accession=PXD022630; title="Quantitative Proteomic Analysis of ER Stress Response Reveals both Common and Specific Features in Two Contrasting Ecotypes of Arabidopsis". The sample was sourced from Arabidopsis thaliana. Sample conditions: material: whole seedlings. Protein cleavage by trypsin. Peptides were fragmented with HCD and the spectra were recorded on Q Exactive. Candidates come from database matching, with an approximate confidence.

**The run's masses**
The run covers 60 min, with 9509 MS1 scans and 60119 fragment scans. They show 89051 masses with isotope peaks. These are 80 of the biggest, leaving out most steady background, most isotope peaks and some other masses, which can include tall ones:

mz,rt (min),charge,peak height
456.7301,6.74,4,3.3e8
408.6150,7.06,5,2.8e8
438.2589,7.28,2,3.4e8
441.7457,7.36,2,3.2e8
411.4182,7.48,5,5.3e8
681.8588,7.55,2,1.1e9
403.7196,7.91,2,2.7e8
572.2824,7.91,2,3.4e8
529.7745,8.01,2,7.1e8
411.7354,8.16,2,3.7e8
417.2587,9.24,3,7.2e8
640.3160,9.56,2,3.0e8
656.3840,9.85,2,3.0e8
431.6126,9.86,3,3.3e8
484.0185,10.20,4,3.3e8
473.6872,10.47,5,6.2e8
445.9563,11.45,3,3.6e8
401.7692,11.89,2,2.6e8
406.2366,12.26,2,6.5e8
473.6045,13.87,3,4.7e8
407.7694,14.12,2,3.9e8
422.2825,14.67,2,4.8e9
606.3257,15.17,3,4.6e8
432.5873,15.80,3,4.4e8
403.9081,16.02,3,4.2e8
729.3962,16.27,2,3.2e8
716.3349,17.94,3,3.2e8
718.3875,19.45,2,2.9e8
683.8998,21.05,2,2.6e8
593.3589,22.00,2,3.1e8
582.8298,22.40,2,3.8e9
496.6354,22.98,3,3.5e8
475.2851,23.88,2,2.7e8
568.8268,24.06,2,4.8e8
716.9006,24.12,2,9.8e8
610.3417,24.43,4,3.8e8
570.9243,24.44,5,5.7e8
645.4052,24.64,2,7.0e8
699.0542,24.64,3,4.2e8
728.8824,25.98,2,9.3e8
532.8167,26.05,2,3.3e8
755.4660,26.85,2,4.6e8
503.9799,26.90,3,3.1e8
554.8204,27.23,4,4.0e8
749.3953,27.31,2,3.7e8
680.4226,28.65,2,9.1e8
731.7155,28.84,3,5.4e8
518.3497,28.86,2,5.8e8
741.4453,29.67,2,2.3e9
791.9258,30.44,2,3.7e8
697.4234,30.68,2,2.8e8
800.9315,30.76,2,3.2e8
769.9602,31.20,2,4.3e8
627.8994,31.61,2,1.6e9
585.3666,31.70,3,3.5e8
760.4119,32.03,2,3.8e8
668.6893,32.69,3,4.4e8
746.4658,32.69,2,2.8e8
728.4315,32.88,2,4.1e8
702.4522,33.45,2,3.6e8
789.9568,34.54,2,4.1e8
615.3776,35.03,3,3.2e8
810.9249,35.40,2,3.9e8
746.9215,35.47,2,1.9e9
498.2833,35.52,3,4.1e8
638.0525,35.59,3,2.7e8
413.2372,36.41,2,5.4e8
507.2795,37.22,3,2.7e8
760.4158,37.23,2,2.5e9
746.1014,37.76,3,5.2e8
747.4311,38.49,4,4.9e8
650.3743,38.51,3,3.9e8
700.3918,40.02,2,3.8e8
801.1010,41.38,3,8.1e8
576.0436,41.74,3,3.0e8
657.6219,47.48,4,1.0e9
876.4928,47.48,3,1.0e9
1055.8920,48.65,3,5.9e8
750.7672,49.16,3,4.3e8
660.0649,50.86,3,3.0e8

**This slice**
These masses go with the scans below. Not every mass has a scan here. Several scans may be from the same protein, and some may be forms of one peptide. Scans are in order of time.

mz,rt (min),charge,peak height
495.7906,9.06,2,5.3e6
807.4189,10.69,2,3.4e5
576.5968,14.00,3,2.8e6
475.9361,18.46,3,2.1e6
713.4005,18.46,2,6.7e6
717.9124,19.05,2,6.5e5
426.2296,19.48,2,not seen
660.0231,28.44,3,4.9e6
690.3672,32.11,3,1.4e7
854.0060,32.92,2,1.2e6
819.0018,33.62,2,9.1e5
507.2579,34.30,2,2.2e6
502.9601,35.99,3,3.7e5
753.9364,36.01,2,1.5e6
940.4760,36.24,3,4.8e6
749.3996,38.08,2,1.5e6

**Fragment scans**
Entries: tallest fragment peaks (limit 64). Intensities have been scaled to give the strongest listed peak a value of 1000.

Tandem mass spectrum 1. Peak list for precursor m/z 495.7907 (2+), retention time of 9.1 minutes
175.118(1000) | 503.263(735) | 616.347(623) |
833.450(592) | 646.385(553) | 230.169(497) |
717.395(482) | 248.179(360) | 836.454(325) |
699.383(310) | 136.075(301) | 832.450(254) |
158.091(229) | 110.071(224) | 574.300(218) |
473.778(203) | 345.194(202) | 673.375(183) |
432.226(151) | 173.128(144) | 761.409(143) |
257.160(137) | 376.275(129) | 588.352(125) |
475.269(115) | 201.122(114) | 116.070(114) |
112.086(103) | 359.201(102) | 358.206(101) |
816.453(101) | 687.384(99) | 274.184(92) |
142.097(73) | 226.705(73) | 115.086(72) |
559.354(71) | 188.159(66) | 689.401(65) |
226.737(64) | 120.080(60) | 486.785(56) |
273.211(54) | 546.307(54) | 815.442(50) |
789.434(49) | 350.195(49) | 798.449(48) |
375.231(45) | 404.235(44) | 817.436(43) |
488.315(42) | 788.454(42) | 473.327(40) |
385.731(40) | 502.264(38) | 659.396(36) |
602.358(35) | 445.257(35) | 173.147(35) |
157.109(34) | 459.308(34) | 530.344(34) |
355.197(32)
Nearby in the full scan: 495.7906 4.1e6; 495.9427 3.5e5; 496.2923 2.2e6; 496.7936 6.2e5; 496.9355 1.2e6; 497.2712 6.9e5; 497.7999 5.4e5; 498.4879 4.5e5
What each peak is:
y1 +R: 175.118
y2 +V: 274.184
y3 +T: 375.231
y4 +I: 488.315
y5 +A: 559.354
y6 +S: 646.385
b1 +[TMT6plex]-D: 345.194
b2 +S: 432.226
b3 +A: 503.263
b4 +I: 616.347
b5 +T: 717.395
b6 +V: 816.453
y1-H2O: 157.109
y1-NH3: 158.091
y2-NH3: 257.160
y3-NH3: 358.206
b5-H2O: 699.383
b6-H2O: 798.449
a2: 404.235
a3: 475.269
a4: 588.352
a5: 689.401
p-H2O++: 486.785
TV-CO internal: 173.128
TV internal: 201.122
imm(R-NH3): 112.086
whole tag: 230.169
Best hit: [TMT6plex]-DSAITVR
Match confidence: very high, 99%
From: Alpha-taxilin-like protein (At5g50840, F4KAG0)

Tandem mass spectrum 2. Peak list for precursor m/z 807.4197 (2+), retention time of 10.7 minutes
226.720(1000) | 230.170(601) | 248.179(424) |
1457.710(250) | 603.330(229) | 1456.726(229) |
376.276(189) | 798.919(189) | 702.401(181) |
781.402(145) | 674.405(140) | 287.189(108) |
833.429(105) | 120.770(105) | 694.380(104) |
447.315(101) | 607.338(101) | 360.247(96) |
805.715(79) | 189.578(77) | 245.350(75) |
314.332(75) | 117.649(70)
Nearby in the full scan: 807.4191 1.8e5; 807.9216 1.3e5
What each peak is:
y1 +K[TMT6plex]: 376.276
y2 +A: 447.315
y3 +C[Carbamidomethyl]: 607.338
y4 +S: 694.380
y5 +S: 781.402
b1 +[TMT6plex]-G: 287.189
b4 +TTN: 603.330
b5 +V: 702.401
b6 +M: 833.429
a2: 360.247
a5: 674.405
p-NH3++: 798.919
whole tag: 230.170
Best hit: [TMT6plex]-GTTNVMSSC[Carbamidomethyl]AK[TMT6plex]
Match confidence: very high, 99%
From: Tetraketide alpha-pyrone reductase 2 (TKPR2, Q9CA28)

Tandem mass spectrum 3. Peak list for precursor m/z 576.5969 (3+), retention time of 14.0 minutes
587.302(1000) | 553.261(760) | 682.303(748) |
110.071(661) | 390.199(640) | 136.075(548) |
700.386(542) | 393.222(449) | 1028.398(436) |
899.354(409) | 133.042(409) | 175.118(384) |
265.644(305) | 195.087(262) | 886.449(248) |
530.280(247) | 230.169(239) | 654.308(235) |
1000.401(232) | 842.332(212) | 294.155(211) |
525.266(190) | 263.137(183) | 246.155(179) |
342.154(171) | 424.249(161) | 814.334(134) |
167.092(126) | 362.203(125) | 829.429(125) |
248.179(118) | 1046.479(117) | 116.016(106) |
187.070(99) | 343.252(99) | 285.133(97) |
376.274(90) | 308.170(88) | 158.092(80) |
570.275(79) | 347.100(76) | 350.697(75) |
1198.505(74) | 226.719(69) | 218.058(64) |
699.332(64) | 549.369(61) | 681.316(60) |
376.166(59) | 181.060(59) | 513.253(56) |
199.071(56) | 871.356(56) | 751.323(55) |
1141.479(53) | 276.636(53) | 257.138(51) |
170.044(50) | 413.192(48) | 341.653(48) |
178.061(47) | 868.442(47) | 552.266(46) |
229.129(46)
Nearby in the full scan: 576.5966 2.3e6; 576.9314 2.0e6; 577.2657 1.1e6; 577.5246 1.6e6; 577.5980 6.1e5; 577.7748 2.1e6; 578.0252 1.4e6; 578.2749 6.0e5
What each peak is:
y1 +R: 175.118
y2 +A: 246.155
y3 +F: 393.222
y4 +H: 530.280
y4++: 265.644
y5 +G: 587.302
y5++: 294.155
y6 +L: 700.386
y6++: 350.697
y7 +E: 829.429
y8 +G: 886.449
y9 +C[Carbamidomethyl]: 1046.479
b1 +[TMT6plex]-C[Carbamidomethyl]: 390.199
b2 +Y: 553.261
b3 +E: 682.303
b4 +C[Carbamidomethyl]: 842.332
b5 +G: 899.354
b6 +E: 1028.398
b7 +L: 1141.479
b8 +G: 1198.505
y1-NH3: 158.092
y2-NH3: 229.129
y4-NH3: 513.253
y5-NH3: 570.275
y8-H2O: 868.442
a1: 362.203
a2: 525.266
a3: 654.308
a4: 814.334
a5: 871.356
a6: 1000.401
GH-CO internal: 167.092
GE internal: 187.070
GH internal: 195.087
C[Carbamidomethyl]G internal: 218.058
HF-CO internal: 257.138
HF internal: 285.133
LGH internal: 308.170
GHF internal: 342.154
EC[Carbamidomethyl]G internal: 347.100
GHFA internal: 413.192
imm(H): 110.071
imm(C(cam)): 133.042
imm(Y): 136.075
whole tag: 230.169
Best hit: [TMT6plex]-C[Carbamidomethyl]YEC[Carbamidomethyl]GELGHFAR
Match confidence: very high, 99%
From: Serine/arginine-rich splicing factor RSZ21 (RSZ21, O81127)

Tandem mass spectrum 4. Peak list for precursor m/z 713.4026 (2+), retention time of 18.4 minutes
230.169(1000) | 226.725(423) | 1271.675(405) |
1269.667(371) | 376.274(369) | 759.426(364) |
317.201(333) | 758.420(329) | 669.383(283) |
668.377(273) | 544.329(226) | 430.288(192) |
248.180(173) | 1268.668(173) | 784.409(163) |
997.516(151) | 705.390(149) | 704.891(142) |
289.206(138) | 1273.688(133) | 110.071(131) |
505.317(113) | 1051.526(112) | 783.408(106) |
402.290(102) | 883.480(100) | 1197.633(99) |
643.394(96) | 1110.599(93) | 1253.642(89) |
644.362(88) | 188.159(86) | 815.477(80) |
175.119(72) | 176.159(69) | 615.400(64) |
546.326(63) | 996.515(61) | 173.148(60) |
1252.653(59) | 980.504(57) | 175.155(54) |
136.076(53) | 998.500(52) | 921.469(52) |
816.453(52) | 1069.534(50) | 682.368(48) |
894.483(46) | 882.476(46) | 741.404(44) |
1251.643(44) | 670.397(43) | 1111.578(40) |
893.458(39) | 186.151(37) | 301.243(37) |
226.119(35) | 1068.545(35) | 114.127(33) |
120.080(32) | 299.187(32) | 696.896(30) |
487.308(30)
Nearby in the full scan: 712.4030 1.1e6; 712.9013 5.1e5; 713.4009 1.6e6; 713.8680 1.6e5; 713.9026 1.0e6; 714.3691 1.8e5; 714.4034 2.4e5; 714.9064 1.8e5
What each peak is:
y1 +K[TMT6plex]: 376.274
y2 +E: 505.317
y3 +Y: 668.377
y4 +D: 783.408
y5 +V: 882.476
y6 +N: 996.515
b1 +[TMT6plex]-S: 317.201
b2 +I: 430.288
b3 +N: 544.329
b4 +V: 643.394
b5 +D: 758.420
b6 +Y: 921.469
y2-H2O: 487.308
b5-NH3: 741.404
a1: 289.206
a2: 402.290
a4: 615.400
p-NH3++: 704.891
imm(Y): 136.076
whole tag: 230.169
p-NH3++ M+1: 705.390
Best hit: [TMT6plex]-SINVDYEK[TMT6plex]
Match confidence: very high, 99%
From: Jacalin-type lectin domain-containing protein (AXX17_At1g46320, A0A178W1Z4)

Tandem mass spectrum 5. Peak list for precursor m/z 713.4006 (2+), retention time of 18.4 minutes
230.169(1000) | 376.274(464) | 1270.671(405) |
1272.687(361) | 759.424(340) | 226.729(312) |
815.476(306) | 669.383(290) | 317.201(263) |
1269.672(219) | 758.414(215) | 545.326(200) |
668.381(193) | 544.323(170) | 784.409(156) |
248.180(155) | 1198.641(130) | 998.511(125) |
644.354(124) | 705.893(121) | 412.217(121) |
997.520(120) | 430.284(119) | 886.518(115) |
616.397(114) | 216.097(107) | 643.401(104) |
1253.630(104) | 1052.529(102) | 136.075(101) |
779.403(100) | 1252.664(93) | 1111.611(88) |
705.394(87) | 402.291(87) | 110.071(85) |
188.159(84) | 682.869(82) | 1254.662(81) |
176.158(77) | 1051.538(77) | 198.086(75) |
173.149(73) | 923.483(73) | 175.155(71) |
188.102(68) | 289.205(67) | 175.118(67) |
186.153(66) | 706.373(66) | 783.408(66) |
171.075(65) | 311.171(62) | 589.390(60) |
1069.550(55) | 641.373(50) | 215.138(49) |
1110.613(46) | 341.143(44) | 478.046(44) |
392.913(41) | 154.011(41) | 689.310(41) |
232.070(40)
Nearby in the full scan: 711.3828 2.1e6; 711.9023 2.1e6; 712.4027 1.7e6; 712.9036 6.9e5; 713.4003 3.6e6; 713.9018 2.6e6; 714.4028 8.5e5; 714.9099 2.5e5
The same precursor as scan 4 and at about the same time. Shared peaks include scan 4's b1, b2, b3, b4, b5, y1, y3 and y4.
What each peak is:
y1 +K[TMT6plex]: 376.274
y3 +YE: 668.381
y4 +D: 783.408
b1 +[TMT6plex]-S: 317.201
b2 +I: 430.284
b3 +N: 544.323
b4 +V: 643.401
b5 +D: 758.414
a1: 289.205
a2: 402.291
imm(Y): 136.075
whole tag: 230.169
Best hit: [TMT6plex]-SINVDYEK[TMT6plex]
Match confidence: very high, 99%
From: Jacalin-type lectin domain-containing protein (AXX17_At1g46320, A0A178W1Z4)

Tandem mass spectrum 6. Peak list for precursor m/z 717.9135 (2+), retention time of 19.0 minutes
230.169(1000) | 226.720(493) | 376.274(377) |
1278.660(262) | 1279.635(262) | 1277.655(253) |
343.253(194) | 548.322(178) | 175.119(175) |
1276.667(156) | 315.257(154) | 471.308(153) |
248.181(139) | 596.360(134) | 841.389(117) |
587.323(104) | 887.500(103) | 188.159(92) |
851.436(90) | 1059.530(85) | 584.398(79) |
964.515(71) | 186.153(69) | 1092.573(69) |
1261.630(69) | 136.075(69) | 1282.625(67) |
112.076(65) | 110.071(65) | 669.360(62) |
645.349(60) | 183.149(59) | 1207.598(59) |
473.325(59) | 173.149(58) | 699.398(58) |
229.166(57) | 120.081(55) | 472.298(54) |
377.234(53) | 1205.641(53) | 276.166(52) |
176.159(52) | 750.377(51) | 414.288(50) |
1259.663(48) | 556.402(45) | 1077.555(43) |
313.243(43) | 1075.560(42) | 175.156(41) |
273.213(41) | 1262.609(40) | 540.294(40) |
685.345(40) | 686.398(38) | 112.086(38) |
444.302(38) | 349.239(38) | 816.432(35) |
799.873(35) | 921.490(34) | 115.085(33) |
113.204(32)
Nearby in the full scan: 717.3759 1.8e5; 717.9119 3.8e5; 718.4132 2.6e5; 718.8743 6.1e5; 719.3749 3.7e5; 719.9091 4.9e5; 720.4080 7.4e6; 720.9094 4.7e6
What each peak is:
y1 +K[TMT6plex]: 376.274
y3 +GD: 548.322
y5 +SD: 750.377
y6 +T: 851.436
y7 +L: 964.515
y8 +Q: 1092.573
b1 +[TMT6plex]-L: 343.253
b2 +Q: 471.308
b3 +L: 584.398
b6 +TSD: 887.500
b8 +GD: 1059.530
y4-H2O: 645.349
y8-NH3: 1075.560
a1: 315.257
a3: 556.402
whole tag: 230.169
Best hit: [TMT6plex]-LQLTSDGDK[TMT6plex]
Match confidence: very high, 99%
From: Alpha-taxilin-like protein (At5g50840, F4KAG0)

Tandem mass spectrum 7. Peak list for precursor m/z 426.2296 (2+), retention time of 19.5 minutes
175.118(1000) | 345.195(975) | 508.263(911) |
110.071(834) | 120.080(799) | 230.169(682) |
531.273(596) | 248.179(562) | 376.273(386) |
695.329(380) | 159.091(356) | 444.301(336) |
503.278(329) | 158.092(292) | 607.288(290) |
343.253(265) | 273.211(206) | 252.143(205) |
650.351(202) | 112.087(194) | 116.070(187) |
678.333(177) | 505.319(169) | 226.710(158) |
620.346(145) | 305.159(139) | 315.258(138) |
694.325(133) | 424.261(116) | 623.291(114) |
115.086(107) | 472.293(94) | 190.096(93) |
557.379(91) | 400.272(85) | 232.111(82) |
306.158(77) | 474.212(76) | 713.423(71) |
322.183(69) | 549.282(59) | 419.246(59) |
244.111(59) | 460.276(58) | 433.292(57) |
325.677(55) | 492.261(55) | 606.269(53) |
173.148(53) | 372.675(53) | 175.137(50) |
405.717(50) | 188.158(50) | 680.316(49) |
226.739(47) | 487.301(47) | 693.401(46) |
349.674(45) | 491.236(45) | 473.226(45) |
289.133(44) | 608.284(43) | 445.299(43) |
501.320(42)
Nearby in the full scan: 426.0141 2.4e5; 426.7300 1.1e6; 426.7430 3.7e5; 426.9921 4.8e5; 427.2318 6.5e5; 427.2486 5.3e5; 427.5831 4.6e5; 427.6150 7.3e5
What each peak is: nothing assigned
Best hit: no reliable match

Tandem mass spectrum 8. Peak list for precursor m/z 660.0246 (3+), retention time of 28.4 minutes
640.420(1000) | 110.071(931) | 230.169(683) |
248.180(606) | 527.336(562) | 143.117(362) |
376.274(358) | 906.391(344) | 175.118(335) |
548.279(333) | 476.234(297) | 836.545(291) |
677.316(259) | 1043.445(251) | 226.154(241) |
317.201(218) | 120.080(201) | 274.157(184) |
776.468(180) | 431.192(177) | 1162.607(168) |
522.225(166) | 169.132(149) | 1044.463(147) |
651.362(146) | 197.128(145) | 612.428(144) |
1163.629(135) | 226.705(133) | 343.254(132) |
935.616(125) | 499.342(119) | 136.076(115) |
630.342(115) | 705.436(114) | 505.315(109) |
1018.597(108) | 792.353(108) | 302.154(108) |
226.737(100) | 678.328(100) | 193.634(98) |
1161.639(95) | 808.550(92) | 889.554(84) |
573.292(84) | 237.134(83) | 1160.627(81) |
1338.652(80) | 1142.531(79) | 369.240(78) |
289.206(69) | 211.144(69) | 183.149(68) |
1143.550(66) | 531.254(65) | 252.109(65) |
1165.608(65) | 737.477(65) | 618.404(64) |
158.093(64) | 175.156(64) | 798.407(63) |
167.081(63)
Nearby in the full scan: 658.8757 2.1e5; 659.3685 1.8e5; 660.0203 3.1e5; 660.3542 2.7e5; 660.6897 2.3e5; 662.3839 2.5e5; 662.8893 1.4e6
What each peak is:
y1 +R: 175.118
y4 +PFE: 548.279
y5 +E: 677.316
y6 +D: 792.353
y7 +N: 906.391
y8 +H: 1043.445
y8++: 522.225
y9 +V: 1142.531
y11 +PV: 1338.652
b1 +[TMT6plex]-S: 317.201
b3 +PL: 527.336
b4 +L: 640.420
b5 +P: 737.477
b6 +V: 836.545
b7 +V: 935.616
b10++ +HND: 651.362
y1-NH3: 158.093
y4-NH3: 531.254
a1: 289.206
a3: 499.342
a4: 612.428
a6: 808.550
PV-CO internal: 169.132
PL-CO internal: 183.149
PV internal: 197.128
PL internal: 211.144
VH internal: 237.134
HN internal: 252.109
imm(H): 110.071
imm(F): 120.080
whole tag: 230.169
y5 M+1: 678.328
y8 M+1: 1044.463
y9 M+1: 1143.550
Best hit: [TMT6plex]-SPLLPVVHNDEPFER
Match confidence: very high, 99%
From: Tonoplast dicarboxylate transporter (TDT, Q8LG88)

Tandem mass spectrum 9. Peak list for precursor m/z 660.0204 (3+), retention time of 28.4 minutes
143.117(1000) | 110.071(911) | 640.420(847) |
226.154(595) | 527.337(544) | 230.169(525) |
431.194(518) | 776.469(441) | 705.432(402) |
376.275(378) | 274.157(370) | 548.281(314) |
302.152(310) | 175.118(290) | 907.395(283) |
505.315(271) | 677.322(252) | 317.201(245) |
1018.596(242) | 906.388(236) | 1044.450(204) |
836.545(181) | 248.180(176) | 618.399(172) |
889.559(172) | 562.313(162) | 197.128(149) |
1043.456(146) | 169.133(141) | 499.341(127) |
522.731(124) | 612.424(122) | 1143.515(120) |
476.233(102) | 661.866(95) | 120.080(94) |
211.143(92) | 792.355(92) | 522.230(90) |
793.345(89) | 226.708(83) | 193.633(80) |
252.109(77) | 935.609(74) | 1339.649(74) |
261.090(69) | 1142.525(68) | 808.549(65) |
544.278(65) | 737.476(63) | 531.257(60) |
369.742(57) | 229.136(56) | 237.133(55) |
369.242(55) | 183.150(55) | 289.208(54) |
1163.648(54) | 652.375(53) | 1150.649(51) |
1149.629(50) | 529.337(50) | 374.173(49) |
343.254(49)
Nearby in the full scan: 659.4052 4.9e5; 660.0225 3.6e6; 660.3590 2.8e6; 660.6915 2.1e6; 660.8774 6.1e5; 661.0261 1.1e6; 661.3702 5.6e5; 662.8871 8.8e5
The same precursor as scan 8 and at about the same time. Shared peaks include scan 8's y1, y4, y5, y6, y7, y8, y8++ and y9.
What each peak is:
y1 +R: 175.118
y4 +PFE: 548.281
y5 +E: 677.322
y6 +D: 792.355
y7 +N: 906.388
y8 +H: 1043.456
y8++: 522.230
y9 +V: 1142.525
b1 +[TMT6plex]-S: 317.201
b3 +PL: 527.337
b4 +L: 640.420
b5 +P: 737.476
b6 +V: 836.545
b7 +V: 935.609
y4-NH3: 531.257
a1: 289.208
a3: 499.341
a4: 612.424
a6: 808.549
EPF internal: 374.173
imm(H): 110.071
imm(F): 120.080
whole tag: 230.169
y6 M+1: 793.345
Best hit: [TMT6plex]-SPLLPVVHNDEPFER
Match confidence: very high, 99%
From: Tonoplast dicarboxylate transporter (TDT, Q8LG88)

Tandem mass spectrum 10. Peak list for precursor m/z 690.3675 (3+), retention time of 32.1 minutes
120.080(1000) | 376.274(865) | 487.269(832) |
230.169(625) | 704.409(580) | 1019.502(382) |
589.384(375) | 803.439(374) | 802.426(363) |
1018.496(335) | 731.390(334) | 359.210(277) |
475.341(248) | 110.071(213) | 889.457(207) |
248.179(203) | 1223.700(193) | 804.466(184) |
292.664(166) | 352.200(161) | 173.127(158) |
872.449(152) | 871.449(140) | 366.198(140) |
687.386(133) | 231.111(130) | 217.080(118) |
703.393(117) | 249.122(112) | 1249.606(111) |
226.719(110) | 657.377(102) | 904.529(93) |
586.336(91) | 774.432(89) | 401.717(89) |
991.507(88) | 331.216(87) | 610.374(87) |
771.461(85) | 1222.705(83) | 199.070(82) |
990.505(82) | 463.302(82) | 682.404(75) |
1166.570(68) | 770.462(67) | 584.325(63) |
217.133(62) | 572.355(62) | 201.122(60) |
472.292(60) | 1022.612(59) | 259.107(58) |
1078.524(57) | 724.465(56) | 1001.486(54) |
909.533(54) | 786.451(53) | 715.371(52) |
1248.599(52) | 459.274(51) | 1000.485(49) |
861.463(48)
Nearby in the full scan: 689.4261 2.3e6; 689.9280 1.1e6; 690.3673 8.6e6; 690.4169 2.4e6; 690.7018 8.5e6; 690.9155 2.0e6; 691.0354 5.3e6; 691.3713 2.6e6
What each peak is:
y1 +K[TMT6plex]: 376.274
y2 +V: 475.341
y3 +N: 589.384
y4 +D: 704.409
y6 +TV: 904.529
b1 +[TMT6plex]-E: 359.210
b2 +Q: 487.269
b3 +P: 584.325
b4 +F: 731.390
b5 +A: 802.426
b6 +S: 889.457
b7 +E: 1018.496
y3-NH3: 572.355
y4-NH3: 687.386
y5-NH3: 786.451
b6-H2O: 871.449
b7-H2O: 1000.485
b9-H2O: 1248.599
a1: 331.216
a2: 459.274
a4: 703.393
a5: 774.432
a6: 861.463
a7: 990.505
TV-CO internal: 173.127
SE-H2O internal: 199.070
TV internal: 201.122
SE internal: 217.080
FT-H2O internal: 231.111
FT internal: 249.122
imm(F): 120.080
whole tag: 230.169
b5 M+1: 803.439
b6-H2O M+1: 872.449
a7 M+1: 991.507
b7-H2O M+1: 1001.486
b7 M+1: 1019.502
Best hit: [TMT6plex]-EQPFASEFTVDNVK[TMT6plex]
Match confidence: very high, 99%
From: Cytochrome P450 83A1 (CYP83A1, P48421)

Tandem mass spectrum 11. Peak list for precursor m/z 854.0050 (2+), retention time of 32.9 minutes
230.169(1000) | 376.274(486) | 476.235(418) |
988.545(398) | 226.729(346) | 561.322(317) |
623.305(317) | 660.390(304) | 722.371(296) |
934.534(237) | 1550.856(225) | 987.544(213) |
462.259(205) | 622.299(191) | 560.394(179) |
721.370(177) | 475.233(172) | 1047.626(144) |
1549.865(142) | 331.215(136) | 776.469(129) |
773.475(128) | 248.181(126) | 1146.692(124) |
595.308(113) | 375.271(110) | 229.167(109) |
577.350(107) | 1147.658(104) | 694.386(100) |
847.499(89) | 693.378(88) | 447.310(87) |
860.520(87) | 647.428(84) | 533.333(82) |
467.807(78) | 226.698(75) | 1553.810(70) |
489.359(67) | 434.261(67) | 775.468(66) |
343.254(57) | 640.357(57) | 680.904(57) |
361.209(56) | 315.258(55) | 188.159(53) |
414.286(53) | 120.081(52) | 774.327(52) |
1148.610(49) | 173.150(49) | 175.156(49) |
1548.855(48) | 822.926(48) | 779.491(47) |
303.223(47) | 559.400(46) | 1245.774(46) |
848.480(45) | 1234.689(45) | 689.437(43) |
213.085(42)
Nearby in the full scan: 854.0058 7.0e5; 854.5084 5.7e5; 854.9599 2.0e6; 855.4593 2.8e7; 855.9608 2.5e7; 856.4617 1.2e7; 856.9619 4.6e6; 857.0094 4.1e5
What each peak is:
y1 +K[TMT6plex]: 376.274
y2 +A: 447.310
y3 +L: 560.394
y4 +E: 689.437
y6 +SA: 847.499
y7 +S: 934.534
y8 +I: 1047.626
y9 +V: 1146.692
y10 +V: 1245.774
b1 +[TMT6plex]-T: 331.215
b2 +M: 462.259
b3 +V: 561.322
b4 +V: 660.390
b5 +I: 773.475
b6 +S: 860.520
a1: 303.223
a2: 434.261
a3: 533.333
whole tag: 230.169
Best hit: [TMT6plex]-TMVVISSAELAK[TMT6plex]
Match confidence: very high, 99%
From: Cytochrome P450 83A1 (CYP83A1, P48421)

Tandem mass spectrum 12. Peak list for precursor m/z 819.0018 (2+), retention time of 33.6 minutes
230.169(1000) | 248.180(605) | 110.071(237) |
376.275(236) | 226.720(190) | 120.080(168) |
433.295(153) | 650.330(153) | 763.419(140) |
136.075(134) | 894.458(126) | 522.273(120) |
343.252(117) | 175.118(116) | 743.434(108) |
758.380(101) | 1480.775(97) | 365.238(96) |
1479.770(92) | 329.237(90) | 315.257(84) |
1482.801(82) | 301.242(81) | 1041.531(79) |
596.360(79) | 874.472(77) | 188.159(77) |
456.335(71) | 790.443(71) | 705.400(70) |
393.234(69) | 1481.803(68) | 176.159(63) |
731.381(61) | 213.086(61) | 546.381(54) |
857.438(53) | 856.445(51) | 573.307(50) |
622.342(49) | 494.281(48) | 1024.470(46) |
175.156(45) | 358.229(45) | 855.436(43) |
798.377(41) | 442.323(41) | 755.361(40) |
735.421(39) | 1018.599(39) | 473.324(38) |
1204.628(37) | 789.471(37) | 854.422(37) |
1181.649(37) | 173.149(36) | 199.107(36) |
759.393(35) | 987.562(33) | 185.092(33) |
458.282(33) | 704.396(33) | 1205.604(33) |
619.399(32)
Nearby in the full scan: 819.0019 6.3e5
What each peak is:
y1 +K[TMT6plex]: 376.275
y2 +G: 433.295
y3 +L: 546.381
y8: 1018.599
y9 +Y: 1181.649
b1 +[TMT6plex]-I: 343.252
b2 +L: 456.335
b3 +Y: 619.399
y5-NH3++: 358.229
a1: 315.257
imm(Y): 136.075
whole tag: 230.169
Best hit: [TMT6plex]-ILYGTQSVLGK[TMT6plex]
Match confidence: very high, 99%
From: Cytochrome P450 83A1 (CYP83A1, P48421)
Likely interfering peptide: [TMT6plex]-YEQLMFYGK[TMT6plex] (2+, m/z 818.94): b2 522.273, y3 596.360, b3 650.330, y4 743.434, b4 763.419, y5 874.472, b5 894.458, b6 1041.531

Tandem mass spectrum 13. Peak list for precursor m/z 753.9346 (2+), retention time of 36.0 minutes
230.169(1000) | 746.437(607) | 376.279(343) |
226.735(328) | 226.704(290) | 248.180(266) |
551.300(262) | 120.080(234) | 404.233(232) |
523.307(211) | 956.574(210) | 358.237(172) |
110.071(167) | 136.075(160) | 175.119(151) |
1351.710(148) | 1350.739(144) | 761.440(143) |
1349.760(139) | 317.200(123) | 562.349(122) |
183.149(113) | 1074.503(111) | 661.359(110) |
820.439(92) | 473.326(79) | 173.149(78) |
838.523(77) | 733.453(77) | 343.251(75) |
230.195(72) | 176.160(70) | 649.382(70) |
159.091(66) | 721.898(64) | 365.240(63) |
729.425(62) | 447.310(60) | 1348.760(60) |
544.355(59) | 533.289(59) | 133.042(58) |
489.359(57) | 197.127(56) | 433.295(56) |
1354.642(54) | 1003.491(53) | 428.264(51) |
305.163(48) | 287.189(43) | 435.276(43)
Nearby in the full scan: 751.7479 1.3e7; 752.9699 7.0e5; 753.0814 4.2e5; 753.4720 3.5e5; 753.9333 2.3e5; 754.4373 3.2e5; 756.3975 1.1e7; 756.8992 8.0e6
What each peak is:
y1 +K[TMT6plex]: 376.279
y2 +W: 562.349
y3 +S: 649.382
y4 +P: 746.437
y6 +PL: 956.574
b1 +[TMT6plex]-S: 317.200
b2 +S: 404.233
b3 +F: 551.300
b5 +PL: 761.440
y4-NH3: 729.425
b3-H2O: 533.289
a3: 523.307
imm(F): 120.080
imm(W): 159.091
whole tag: 230.169
Best hit: [TMT6plex]-SSFPLPSWK[TMT6plex]
Match confidence: very high, 99%
From: Methylsterol monooxygenase 2-1 (SMO2-1, Q9ZW22) (or a close relative)

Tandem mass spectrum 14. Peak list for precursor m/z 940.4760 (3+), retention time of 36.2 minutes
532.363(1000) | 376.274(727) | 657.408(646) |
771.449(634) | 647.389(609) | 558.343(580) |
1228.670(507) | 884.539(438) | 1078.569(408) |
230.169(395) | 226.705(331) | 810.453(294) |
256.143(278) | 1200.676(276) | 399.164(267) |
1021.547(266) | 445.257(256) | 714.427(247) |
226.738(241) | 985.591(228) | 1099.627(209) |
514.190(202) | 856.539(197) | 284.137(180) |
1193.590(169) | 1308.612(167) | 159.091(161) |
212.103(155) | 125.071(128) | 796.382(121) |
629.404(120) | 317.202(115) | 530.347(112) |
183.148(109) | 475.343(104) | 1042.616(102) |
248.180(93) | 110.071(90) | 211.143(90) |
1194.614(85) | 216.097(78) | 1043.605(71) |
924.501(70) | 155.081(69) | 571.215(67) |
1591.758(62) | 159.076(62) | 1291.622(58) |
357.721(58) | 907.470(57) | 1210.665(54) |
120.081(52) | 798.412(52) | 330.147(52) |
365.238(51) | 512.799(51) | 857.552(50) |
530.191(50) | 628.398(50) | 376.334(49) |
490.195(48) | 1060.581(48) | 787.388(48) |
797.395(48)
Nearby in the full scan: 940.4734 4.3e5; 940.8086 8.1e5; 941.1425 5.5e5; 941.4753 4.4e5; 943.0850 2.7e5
What each peak is:
y1 +K[TMT6plex]: 376.274
y2 +V: 475.343
y3 +G: 532.363
y4 +D: 647.389
y5 +Y: 810.453
y6 +N: 924.501
y7 +P: 1021.547
y8 +G: 1078.569
y9 +D: 1193.590
y10 +D: 1308.612
y12 +PW: 1591.758
y12++: 796.382
b1 +[TMT6plex]-S: 317.202
b2 +Q: 445.257
b3 +L: 558.343
b4 +V: 657.408
b5 +G: 714.427
b6 +G: 771.449
b7 +L: 884.539
b8 +T: 985.591
b9 +G: 1042.616
b10 +G: 1099.627
b11 +E: 1228.670
y6-NH3: 907.470
b11-H2O: 1210.665
a3: 530.347
a7: 856.539
a11: 1200.676
GP internal: 155.081
TG internal: 159.076
PN internal: 212.103
TGG internal: 216.097
PW-CO internal: 256.143
PW internal: 284.137
PWD internal: 399.164
PNYD internal: 490.195
PWDD internal: 514.190
PWDDG internal: 571.215
imm(W): 159.091
whole tag: 230.169
a7 M+1: 857.552
b9 M+1: 1043.605
Best hit: [TMT6plex]-SQLVGGLTGGEPWDDGPNYDGVK[TMT6plex]
Match confidence: very high, 99%
From: Jacalin-type lectin domain-containing protein (AXX17_At1g46320, A0A178W1Z4)

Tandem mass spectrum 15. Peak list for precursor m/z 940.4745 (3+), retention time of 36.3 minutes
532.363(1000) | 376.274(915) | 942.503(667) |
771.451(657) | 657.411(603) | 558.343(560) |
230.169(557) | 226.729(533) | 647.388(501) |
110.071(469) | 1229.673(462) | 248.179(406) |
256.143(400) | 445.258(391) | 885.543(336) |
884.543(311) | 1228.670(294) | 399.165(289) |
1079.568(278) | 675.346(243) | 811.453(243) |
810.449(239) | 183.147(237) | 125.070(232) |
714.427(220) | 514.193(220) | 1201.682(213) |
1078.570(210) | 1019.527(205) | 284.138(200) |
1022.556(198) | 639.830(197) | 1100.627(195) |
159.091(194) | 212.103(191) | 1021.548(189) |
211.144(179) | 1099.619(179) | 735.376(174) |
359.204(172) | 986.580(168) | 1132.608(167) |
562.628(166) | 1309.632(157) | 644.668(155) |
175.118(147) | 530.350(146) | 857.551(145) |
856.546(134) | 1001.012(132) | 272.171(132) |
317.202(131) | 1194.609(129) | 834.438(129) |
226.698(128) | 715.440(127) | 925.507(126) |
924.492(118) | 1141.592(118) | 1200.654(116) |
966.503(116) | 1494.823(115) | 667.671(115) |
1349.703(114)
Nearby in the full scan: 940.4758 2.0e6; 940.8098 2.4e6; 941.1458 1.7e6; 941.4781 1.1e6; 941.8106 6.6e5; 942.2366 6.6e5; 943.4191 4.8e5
The same precursor as scan 14 and at about the same time. The peaks in common include scan 14's b11, y1, y3, y4, y5, y6, y7 and y8.
What each peak is:
y1 +K[TMT6plex]: 376.274
y3 +GV: 532.363
y4 +D: 647.388
y5 +Y: 810.449
y6 +N: 924.492
y7 +P: 1021.548
y8 +G: 1078.570
b1 +[TMT6plex]-S: 317.202
b2 +Q: 445.258
b3 +L: 558.343
b4 +V: 657.411
b5 +G: 714.427
b6 +G: 771.451
b7 +L: 884.543
b10 +TGG: 1099.619
b11 +E: 1228.670
a3: 530.350
a7: 856.546
PN internal: 212.103
PW-CO internal: 256.143
PW internal: 284.138
PWD internal: 399.165
PWDD internal: 514.193
imm(W): 159.091
whole tag: 230.169
b5 M+1: 715.440
y5 M+1: 811.453
a7 M+1: 857.551
b7 M+1: 885.543
y6 M+1: 925.507
y7 M+1: 1022.556
y8 M+1: 1079.568
b10 M+1: 1100.627
Best hit: [TMT6plex]-SQLVGGLTGGEPWDDGPNYDGVK[TMT6plex]
Match confidence: very high, 99%
From: Jacalin-type lectin domain-containing protein (AXX17_At1g46320, A0A178W1Z4)

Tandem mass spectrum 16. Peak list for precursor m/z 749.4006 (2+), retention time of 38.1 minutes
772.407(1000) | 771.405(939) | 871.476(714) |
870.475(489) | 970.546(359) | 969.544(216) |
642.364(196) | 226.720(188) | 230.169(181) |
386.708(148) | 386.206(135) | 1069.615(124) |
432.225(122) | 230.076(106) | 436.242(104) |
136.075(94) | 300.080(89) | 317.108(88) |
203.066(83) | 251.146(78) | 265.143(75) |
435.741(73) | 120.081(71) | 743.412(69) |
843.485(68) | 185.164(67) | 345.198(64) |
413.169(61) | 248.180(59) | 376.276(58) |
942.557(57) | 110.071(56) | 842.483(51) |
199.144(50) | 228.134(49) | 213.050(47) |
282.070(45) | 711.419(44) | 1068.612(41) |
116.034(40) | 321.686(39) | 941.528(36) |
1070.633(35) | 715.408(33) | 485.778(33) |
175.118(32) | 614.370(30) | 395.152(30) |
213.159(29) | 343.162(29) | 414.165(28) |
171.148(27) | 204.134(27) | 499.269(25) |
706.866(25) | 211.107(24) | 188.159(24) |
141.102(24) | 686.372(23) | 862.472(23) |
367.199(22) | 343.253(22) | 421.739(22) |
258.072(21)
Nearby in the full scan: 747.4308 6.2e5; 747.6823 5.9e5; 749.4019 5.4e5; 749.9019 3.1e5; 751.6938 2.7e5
What each peak is: nothing assigned
Best hit: unknown

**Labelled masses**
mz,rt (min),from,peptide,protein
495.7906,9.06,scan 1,[TMT6plex]-DSAITVR,Alpha-taxilin-like protein (F4KAG0)
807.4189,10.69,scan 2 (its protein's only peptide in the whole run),[TMT6plex]-GTTNVMSSC[Carbamidomethyl]AK[TMT6plex],TKPR2 (rests on one peptide)
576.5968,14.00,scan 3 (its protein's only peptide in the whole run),[TMT6plex]-C[Carbamidomethyl]YEC[Carbamidomethyl]GELGHFAR,RSZ21 (rests on one peptide)
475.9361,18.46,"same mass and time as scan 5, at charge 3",[TMT6plex]-SINVDYEK[TMT6plex],Jacalin-type lectin domain-containing protein (A0A178W1Z4)
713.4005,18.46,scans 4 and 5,[TMT6plex]-SINVDYEK[TMT6plex],Jacalin-type lectin domain-containing protein (A0A178W1Z4)
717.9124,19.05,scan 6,[TMT6plex]-LQLTSDGDK[TMT6plex],Alpha-taxilin-like protein (F4KAG0)
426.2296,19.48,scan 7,not assigned,-
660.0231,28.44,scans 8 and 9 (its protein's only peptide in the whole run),[TMT6plex]-SPLLPVVHNDEPFER,TDT (rests on one peptide)
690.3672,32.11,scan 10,[TMT6plex]-EQPFASEFTVDNVK[TMT6plex],CYP83A1
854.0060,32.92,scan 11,[TMT6plex]-TMVVISSAELAK[TMT6plex],CYP83A1
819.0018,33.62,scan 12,[TMT6plex]-ILYGTQSVLGK[TMT6plex],CYP83A1
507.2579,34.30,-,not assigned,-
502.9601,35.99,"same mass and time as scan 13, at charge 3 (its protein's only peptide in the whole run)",[TMT6plex]-SSFPLPSWK[TMT6plex],SMO2-1 (or a close relative) (rests on one peptide)
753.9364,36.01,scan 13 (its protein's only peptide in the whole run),[TMT6plex]-SSFPLPSWK[TMT6plex],SMO2-1 (or a close relative) (rests on one peptide)
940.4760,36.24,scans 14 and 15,[TMT6plex]-SQLVGGLTGGEPWDDGPNYDGVK[TMT6plex],Jacalin-type lectin domain-containing protein (A0A178W1Z4)
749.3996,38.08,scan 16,not assigned,-

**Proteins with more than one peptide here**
- Scans 1 and 6: 2 peptides of Alpha-taxilin-like protein (At5g50840, F4KAG0). These scans cover residues 156-162 and 298-306 of its 405 residues.
- Scans 4, 5, 14 and 15: 2 peptides of Jacalin-type lectin domain-containing protein (AXX17_At1g46320, A0A178W1Z4). These scans cover residues 171-193 and 206-213 of its 315 residues.
- Scans 10, 11 and 12: 3 peptides of Cytochrome P450 83A1 (CYP83A1, P48421). These scans cover residues 74-85, 204-214 and 278-291 of its 502 residues.